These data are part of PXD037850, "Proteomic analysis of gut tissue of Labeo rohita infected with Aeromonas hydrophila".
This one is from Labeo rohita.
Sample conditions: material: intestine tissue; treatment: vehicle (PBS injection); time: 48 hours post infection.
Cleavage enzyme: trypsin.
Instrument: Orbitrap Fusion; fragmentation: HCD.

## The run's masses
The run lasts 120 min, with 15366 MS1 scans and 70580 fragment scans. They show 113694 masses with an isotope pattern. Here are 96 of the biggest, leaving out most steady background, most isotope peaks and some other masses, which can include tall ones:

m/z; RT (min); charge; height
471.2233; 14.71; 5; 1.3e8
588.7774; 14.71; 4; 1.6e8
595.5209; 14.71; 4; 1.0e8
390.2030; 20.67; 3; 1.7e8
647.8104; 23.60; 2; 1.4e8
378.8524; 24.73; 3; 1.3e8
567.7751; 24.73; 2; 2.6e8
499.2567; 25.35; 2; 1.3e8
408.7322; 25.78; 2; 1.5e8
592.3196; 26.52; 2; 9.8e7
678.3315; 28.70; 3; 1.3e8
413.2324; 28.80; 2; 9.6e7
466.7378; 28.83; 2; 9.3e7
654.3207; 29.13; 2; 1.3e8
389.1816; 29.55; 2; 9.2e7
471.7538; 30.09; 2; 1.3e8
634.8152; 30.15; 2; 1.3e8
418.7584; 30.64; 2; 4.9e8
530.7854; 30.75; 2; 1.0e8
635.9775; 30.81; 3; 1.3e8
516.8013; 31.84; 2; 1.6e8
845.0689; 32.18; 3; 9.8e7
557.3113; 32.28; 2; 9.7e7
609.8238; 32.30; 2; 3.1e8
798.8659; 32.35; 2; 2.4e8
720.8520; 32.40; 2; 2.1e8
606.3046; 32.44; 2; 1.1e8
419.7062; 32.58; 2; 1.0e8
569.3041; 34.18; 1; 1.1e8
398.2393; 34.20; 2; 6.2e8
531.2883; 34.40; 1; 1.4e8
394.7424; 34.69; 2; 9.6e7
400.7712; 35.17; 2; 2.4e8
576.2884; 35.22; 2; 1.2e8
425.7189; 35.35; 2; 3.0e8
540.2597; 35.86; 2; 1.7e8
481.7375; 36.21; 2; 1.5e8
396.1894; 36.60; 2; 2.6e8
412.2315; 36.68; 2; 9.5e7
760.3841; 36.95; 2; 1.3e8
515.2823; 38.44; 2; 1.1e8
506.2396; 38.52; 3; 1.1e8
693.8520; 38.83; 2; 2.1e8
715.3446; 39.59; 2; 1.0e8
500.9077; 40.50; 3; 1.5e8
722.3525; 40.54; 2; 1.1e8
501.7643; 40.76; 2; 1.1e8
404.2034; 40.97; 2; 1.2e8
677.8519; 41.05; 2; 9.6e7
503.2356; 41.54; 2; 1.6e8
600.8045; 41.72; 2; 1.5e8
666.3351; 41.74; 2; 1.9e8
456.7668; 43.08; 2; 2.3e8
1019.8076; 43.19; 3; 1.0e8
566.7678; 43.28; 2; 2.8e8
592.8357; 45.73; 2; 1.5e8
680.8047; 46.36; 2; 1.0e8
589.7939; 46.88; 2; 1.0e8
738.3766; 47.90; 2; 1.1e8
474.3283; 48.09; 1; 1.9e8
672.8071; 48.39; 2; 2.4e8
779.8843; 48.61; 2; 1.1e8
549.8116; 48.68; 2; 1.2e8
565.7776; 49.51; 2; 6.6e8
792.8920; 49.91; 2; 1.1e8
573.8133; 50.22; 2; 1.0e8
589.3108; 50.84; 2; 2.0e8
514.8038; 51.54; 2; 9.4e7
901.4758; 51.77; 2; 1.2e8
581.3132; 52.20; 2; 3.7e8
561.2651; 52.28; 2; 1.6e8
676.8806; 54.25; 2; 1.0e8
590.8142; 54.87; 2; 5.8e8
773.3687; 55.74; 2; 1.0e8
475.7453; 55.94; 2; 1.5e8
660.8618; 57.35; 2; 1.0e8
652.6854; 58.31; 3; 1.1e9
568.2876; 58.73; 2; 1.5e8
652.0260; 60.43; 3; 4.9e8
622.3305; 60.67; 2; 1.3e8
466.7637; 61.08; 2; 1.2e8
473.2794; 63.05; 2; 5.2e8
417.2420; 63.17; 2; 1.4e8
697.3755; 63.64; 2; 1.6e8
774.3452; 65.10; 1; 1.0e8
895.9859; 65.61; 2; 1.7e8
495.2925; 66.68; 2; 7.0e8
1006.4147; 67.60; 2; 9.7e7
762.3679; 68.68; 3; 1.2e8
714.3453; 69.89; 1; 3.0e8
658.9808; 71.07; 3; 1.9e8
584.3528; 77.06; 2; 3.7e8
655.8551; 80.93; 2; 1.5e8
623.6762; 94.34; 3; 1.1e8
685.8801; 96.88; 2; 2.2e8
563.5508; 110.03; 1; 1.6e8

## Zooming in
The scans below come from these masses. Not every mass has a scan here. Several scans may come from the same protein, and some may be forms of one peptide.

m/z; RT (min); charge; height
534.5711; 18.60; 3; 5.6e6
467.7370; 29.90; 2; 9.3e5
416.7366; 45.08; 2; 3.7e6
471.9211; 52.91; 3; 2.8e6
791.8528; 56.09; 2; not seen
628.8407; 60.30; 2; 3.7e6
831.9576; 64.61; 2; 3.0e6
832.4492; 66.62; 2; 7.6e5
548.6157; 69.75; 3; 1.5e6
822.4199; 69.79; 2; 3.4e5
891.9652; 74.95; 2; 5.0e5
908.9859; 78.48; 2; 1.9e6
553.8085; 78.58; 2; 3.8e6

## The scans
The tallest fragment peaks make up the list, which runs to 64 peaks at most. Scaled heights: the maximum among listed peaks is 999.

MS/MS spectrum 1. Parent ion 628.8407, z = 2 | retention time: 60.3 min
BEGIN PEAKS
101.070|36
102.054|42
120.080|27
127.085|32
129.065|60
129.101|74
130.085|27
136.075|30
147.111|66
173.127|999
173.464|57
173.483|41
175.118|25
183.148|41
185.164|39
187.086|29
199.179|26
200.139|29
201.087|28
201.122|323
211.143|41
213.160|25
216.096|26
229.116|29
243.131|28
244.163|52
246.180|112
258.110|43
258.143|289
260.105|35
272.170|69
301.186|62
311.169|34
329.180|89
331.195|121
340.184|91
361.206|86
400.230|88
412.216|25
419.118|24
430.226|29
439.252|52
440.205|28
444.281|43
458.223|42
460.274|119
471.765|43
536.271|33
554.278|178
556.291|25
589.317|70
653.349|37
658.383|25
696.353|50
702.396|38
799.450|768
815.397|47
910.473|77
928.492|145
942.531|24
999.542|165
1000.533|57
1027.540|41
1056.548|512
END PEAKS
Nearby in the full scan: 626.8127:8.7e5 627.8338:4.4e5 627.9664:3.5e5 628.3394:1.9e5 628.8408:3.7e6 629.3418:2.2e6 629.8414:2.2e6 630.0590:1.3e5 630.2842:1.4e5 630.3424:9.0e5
Top hit: SLGAEPLEVDVK [0.99]
Protein: NAD(P) transhydrogenase, mitochondrial (ROHU_020409, A0A498N8P1)
Annotation: int GA-28 101.07; immonium E 102.05; int GA 129.07; y1-18 129.10; y1-17 130.09; y1 147.11; a2 173.13; int PL-28 183.15; int AE 201.09; b2 201.12; int PL 211.14; int EV 229.12; int LE 243.13; y2 246.18; b3 258.14; a4 301.19; b4-18 311.17; b4 329.18; int EPL 340.18; y3 361.21; y7^2+ 400.23; a5 430.23; int PLEV 439.25; b5 458.22; y4 460.27; int PLEVD 554.28; y5 589.32; int PLEVDV 653.35; y6 702.40; y7 799.45; y8 928.49; y10 1056.55

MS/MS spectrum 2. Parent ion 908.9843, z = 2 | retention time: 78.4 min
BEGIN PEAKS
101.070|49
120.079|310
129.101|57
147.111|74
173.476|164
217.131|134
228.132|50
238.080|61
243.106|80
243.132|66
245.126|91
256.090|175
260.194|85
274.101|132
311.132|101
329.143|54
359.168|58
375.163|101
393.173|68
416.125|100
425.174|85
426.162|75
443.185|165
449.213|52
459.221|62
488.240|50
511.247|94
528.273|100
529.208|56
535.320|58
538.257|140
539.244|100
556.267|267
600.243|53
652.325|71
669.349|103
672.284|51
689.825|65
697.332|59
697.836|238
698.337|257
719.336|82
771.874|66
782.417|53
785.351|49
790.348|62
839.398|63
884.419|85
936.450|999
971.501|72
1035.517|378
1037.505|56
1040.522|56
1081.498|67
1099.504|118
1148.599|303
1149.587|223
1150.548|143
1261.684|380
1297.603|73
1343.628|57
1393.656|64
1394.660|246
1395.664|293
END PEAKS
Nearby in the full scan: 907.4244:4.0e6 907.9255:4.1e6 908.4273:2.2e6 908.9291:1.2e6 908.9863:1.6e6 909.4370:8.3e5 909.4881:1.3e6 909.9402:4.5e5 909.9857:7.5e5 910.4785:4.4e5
Top hit: EAQNIIIVPGYGLC(cam)AAK [0.99]
Protein: NAD(P) transhydrogenase, mitochondrial (ROHU_020409, A0A498N8P1)
Annotation: immonium Q 101.07; y1-18 129.10; y1 147.11; int NI 228.13; int QN 243.11; b3-18 311.13; b3 329.14; int PGYG 375.16; b4-18 425.17; b4-17 426.16; b4 443.19; y4 449.21; a5 528.27; b5-18 538.26; b5-17 539.24; b5 556.27; b6-17 652.33; b6 669.35; y8 839.40; y9 936.45; y10 1035.52; y11 1148.60; y12 1261.68

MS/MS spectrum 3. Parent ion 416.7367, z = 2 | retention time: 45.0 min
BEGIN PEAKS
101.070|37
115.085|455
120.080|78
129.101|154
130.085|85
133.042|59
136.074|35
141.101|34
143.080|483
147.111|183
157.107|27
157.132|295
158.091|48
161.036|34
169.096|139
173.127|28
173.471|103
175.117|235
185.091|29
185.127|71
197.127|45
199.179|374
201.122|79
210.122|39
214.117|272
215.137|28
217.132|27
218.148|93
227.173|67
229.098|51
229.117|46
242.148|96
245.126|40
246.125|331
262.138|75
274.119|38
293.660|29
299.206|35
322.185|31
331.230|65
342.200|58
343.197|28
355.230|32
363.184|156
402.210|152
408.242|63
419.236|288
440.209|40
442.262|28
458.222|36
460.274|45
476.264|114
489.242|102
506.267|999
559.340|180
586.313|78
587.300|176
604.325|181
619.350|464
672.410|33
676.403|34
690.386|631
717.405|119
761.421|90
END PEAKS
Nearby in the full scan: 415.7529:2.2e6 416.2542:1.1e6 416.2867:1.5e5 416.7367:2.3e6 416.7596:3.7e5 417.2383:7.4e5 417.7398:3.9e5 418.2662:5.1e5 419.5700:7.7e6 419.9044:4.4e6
Top hit: AAAISPFR [0.99]
Protein: NAD(P) transhydrogenase, mitochondrial (ROHU_020409, A0A498N8P1)
Annotation: a2 115.09; immonium F 120.08; b2 143.08; y1-18 157.11; int AI-28 157.13; y1-17 158.09; int IS-28 173.13; y1 175.12; int SP 185.09; int AI 185.13; int IS 201.12; b3 214.12; y4-17^2+ 245.13; y2 322.19; y3-17 402.21; y3 419.24; y4-17 489.24; y4 506.27; y5 619.35; y6 690.39; y7 761.42

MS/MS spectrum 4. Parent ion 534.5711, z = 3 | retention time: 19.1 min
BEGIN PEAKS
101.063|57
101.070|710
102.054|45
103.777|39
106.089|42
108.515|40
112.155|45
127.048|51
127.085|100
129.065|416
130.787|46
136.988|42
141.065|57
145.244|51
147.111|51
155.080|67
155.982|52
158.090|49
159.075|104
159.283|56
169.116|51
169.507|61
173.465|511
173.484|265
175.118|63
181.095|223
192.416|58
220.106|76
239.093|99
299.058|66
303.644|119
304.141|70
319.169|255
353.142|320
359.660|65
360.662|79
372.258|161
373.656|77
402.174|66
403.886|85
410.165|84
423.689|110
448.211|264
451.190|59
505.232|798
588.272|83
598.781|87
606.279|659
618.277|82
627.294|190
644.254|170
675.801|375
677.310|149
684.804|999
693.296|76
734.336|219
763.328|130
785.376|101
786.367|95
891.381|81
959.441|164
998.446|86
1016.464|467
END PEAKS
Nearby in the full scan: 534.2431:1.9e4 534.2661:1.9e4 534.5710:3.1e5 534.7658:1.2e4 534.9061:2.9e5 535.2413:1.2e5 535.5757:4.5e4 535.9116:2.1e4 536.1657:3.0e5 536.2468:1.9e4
Top hit: not identified

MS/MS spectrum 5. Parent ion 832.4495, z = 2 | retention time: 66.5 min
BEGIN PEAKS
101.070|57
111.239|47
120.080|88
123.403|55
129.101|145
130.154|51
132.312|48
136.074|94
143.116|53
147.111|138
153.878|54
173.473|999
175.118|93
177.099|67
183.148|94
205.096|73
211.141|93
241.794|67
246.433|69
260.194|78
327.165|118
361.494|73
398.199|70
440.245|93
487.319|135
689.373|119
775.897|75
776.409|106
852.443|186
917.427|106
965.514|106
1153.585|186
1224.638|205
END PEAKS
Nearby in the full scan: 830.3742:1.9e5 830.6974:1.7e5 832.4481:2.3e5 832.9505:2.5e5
Top hit: LPTQASTLYSN(deam)NIIK [0.95]
Protein: NAD(P) transhydrogenase, mitochondrial (ROHU_020409, A0A498N8P1)
Annotation: immonium Q 101.07; y1-18 129.10; immonium Y 136.07; y1 147.11; a2 183.15; b2 211.14; y2 260.19; int PTQ 327.17; int PTQA 398.20; b4 440.25; y4 487.32; y6 689.37; y14^2+ 775.90; y7 852.44; y8 965.51; y10 1153.59; y11 1224.64

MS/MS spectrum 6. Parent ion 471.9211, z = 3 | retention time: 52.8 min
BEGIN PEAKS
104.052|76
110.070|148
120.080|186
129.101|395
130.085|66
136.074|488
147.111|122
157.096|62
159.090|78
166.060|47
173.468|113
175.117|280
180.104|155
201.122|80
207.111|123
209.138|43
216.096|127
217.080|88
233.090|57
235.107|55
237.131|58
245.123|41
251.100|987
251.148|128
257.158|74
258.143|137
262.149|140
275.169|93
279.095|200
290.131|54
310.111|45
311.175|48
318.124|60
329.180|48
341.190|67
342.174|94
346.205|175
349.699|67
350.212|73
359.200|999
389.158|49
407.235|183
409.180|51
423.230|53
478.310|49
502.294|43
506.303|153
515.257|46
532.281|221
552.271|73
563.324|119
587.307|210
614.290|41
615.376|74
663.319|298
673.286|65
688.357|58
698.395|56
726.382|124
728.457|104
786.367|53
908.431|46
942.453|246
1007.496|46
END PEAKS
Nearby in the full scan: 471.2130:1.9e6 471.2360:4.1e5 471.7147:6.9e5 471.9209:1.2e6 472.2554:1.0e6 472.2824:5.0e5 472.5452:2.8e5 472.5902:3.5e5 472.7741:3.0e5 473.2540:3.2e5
Top hit: GVIHVGYTDLPSR [0.99]
Protein: NAD(P) transhydrogenase, mitochondrial (ROHU_020409, A0A498N8P1)
Annotation: immonium H 110.07; a2 129.10; immonium Y 136.07; b2 157.10; y1 175.12; y3^2+ 180.10; int HV-28 209.14; int TD 217.08; int HV 237.13; y2-17 245.12; int IH 251.15; y2 262.15; y3-18 341.19; y3-17 342.17; int VIH 350.21; y3 359.20; b4 407.24; a5 478.31; b5 506.30; b6 563.32; y5 587.31; y6 688.36; a7 698.40; b7 726.38; y8 908.43; b9 942.45; y9 1007.50

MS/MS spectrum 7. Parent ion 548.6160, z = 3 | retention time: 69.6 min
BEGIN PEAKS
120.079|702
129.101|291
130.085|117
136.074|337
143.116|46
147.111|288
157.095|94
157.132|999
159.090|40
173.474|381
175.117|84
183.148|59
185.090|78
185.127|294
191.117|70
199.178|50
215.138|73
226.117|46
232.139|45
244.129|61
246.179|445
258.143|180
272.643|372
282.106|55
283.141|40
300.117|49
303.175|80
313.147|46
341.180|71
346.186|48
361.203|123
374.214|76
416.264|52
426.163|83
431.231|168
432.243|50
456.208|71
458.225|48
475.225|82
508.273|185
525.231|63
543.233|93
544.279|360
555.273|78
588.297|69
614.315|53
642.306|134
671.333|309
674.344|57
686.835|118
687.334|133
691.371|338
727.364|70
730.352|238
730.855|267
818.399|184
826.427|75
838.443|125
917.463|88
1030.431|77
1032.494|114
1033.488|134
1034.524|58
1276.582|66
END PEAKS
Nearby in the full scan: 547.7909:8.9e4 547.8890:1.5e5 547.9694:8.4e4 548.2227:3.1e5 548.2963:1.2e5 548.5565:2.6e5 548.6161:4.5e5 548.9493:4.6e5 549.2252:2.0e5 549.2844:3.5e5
Top hit: AISPDKDVFYFDVK [0.99]
Protein: NAD(P) transhydrogenase, mitochondrial (ROHU_020409, A0A498N8P1)
Annotation: immonium F 120.08; y1-18 129.10; y1-17 130.09; immonium Y 136.07; y1 147.11; int SP-28 157.10; a2 157.13; int SP 185.09; b2 185.13; int DK 244.13; y2 246.18; int SPD-18 282.11; int SPD 300.12; int PDK 341.18; y3 361.20; int YFD 426.16; int PDKD 456.21; y11^3+ 458.23; y4 508.27; int DVFY 525.23; int PDKDV 555.27; b11^2+ 642.31; y5 671.33; y11^2+ 686.84; y11^2+ 13C 687.33; b7 727.36; y12^2+ 730.35; y12^2+ 13C 730.86; y6 818.40; b8 826.43; y7 917.46; y8 1032.49; y8 13C 1033.49

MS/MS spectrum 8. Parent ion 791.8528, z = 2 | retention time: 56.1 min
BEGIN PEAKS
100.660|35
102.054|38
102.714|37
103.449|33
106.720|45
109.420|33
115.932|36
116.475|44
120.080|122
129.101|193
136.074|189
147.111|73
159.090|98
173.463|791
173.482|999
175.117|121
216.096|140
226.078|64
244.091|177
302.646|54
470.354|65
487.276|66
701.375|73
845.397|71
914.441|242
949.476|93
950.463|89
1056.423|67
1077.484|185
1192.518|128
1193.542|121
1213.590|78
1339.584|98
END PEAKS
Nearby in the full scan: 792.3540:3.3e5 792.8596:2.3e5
Top hit: NEFDYGTMDHVVR [0.90]
Protein: NAD(P) transhydrogenase, mitochondrial (ROHU_020409, A0A498N8P1)
Annotation: immonium E 102.05; immonium F 120.08; immonium Y 136.07; y1 175.12; a2 216.10; b2-18 226.08; b2 244.09; y8 914.44; y9 1077.48; y10 1192.52; y11 1339.58

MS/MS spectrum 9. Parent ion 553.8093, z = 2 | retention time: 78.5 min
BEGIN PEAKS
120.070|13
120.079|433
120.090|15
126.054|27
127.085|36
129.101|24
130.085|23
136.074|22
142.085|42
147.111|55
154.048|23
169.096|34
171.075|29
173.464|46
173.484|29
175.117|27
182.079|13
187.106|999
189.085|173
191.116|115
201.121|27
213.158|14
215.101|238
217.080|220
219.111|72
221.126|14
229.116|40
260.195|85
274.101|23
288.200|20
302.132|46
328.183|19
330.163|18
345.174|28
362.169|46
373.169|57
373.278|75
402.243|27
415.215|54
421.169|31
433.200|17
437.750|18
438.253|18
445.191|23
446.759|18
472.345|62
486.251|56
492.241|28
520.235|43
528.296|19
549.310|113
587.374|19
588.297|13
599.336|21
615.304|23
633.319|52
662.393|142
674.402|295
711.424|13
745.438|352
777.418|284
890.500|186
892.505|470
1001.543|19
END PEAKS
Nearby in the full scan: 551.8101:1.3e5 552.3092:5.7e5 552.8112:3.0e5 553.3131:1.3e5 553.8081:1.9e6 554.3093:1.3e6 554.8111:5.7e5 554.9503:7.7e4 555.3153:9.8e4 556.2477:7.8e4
Top hit: DVFASDVLLK [0.99]
Protein: NAD(P) transhydrogenase, mitochondrial (ROHU_020409, A0A498N8P1)
Annotation: immonium F 120.08; y1-18 129.10; y1-17 130.09; y1 147.11; a2 187.11; int FA-28 191.12; int VL 213.16; b2 215.10; int FA 219.11; y2 260.20; int ASD 274.10; int SDV 302.13; int DVL 328.18; b3 362.17; int ASDV 373.17; y3 373.28; int SDVL 415.22; int FASD 421.17; b4 433.20; y8-18^2+ 437.75; y8-18^2+ 13C 438.25; y8^2+ 446.76; y4 472.35; a5 492.24; b5 520.24; y5 587.37; y6 674.40; y7 745.44; y8 892.51

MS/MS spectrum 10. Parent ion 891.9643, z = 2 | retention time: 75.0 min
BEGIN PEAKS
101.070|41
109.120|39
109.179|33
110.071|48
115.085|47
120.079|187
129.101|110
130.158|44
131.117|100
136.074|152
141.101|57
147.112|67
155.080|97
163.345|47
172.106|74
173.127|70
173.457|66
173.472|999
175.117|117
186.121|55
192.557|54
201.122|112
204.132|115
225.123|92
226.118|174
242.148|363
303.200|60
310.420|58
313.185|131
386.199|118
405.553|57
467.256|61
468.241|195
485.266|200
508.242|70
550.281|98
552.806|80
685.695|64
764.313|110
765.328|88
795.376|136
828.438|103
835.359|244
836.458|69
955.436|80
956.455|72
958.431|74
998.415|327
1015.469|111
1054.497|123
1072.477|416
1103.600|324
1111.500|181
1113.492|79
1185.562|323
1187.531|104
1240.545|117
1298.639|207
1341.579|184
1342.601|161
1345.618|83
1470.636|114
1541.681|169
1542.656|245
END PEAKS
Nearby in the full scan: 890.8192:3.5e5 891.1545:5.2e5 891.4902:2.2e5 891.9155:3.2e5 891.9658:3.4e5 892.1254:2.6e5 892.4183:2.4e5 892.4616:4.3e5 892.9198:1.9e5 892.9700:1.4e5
Top hit: SLANVILGGYGTSSTGTGK [0.99]
Protein: NAD(P) transhydrogenase, mitochondrial (ROHU_020409, A0A498N8P1)
Annotation: y1-18 129.10; immonium Y 136.07; y1 147.11; a2 173.13; y2-18 186.12; b2 201.12; y2 204.13; b4 386.20; b5-18 467.26; b5-17 468.24; b5 485.27; y6 550.28; y9 795.38; y10 958.43; y11 1015.47; y12 1072.48; y13 1185.56; y14 1298.64

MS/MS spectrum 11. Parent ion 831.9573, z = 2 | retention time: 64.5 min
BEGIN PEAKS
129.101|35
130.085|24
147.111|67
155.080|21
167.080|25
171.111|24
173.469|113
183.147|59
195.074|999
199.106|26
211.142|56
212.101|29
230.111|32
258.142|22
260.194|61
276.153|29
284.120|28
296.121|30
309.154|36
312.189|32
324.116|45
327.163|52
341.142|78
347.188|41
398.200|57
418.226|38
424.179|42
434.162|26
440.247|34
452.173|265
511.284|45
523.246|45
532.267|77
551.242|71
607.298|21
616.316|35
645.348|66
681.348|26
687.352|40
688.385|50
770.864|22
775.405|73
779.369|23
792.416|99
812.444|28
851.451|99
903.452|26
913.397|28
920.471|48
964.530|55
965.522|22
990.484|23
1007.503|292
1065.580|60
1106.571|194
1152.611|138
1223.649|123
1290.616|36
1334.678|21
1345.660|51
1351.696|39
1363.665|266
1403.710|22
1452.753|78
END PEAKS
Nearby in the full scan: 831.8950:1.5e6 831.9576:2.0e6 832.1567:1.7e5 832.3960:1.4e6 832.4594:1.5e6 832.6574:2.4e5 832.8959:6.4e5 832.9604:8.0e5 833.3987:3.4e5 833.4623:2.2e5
Compared with scan 5, the neutral mass is about 0.98 Da lighter. The peaks in common include that scan's b2, b4, y1 and y2. Moved by the same mass: scan 5's y6 to 688.39, y7 to 851.45, y8 to 964.53, y10 to 1152.61, y11 to 1223.65.
Top hit: LPTQASTLYSNNIIK [0.99]
Protein: NAD(P) transhydrogenase, mitochondrial (ROHU_020409, A0A498N8P1)
Annotation: y1-18 129.10; y1-17 130.09; y1 147.11; a2 183.15; b2 211.14; y2 260.19; int PTQ-18 309.15; b3 312.19; int PTQ 327.16; int PTQA 398.20; b4 440.25; b5 511.28; b7-18 681.35; y6 688.39; y14^2+ 775.41; b8 812.44; y7 851.45; y8 964.53; y9 1065.58; y10 1152.61; y11 1223.65; b12 1290.62; y12-17 1334.68; y12 1351.70; b13 1403.71; y13 1452.75

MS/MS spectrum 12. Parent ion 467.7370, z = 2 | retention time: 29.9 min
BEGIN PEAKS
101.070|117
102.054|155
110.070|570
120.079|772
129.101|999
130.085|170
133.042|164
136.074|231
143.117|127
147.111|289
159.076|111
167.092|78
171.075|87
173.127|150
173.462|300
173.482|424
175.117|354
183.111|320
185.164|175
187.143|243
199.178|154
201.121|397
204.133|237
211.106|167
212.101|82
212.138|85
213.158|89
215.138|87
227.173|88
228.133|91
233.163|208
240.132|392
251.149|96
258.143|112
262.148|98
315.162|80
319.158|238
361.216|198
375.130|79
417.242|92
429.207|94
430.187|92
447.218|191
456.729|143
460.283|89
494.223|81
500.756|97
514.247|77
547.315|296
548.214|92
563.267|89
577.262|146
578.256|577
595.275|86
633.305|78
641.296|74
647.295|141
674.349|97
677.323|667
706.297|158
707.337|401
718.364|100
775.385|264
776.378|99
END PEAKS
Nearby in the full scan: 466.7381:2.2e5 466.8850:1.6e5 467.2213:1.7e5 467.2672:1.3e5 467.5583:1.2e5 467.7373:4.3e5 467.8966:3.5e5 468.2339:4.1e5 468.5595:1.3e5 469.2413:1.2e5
Top hit: GSIVMQDGK [0.99]
Protein: NAD(P) transhydrogenase, mitochondrial (ROHU_020409, A0A498N8P1)
Annotation: immonium Q 101.07; y1-18 129.10; y1-17 130.09; y1 147.11; y2 204.13; b3-18 240.13; b3 258.14; y3 319.16; int MQD 375.13; y4-18 429.21; y4-17 430.19; y4 447.22; y5 578.26; y6 677.32

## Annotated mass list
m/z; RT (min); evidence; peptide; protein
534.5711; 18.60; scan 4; not assigned; -
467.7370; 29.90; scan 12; GSIVMQDGK; NAD(P) transhydrogenase, mitochondrial (A0A498N8P1)
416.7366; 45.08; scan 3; AAAISPFR; NAD(P) transhydrogenase, mitochondrial (A0A498N8P1)
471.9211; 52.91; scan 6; GVIHVGYTDLPSR; NAD(P) transhydrogenase, mitochondrial (A0A498N8P1)
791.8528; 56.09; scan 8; NEFDYGTMDHVVR; NAD(P) transhydrogenase, mitochondrial (A0A498N8P1)
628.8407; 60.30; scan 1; SLGAEPLEVDVK; NAD(P) transhydrogenase, mitochondrial (A0A498N8P1)
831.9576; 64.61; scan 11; LPTQASTLYSNNIIK; NAD(P) transhydrogenase, mitochondrial (A0A498N8P1)
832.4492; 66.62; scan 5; LPTQASTLYSN(deam)NIIK; NAD(P) transhydrogenase, mitochondrial (A0A498N8P1)
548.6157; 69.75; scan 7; AISPDKDVFYFDVK; NAD(P) transhydrogenase, mitochondrial (A0A498N8P1)
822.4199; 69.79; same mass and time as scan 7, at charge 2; AISPDKDVFYFDVK; NAD(P) transhydrogenase, mitochondrial (A0A498N8P1)
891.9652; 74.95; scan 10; SLANVILGGYGTSSTGTGK; NAD(P) transhydrogenase, mitochondrial (A0A498N8P1)
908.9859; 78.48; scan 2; EAQNIIIVPGYGLC(cam)AAK; NAD(P) transhydrogenase, mitochondrial (A0A498N8P1)
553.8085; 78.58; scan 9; DVFASDVLLK; NAD(P) transhydrogenase, mitochondrial (A0A498N8P1)

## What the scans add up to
- Scans 1, 2, 3, 5, 6, 7, 8, 9, 10, 11 and 12: 10 peptides of NAD(P) transhydrogenase, mitochondrial (ROHU_020409, A0A498N8P1). These scans cover residues 117-126, 248-259, 347-374, 378-413, 443-450, 863-881 and 903-919 of its 1063 residues.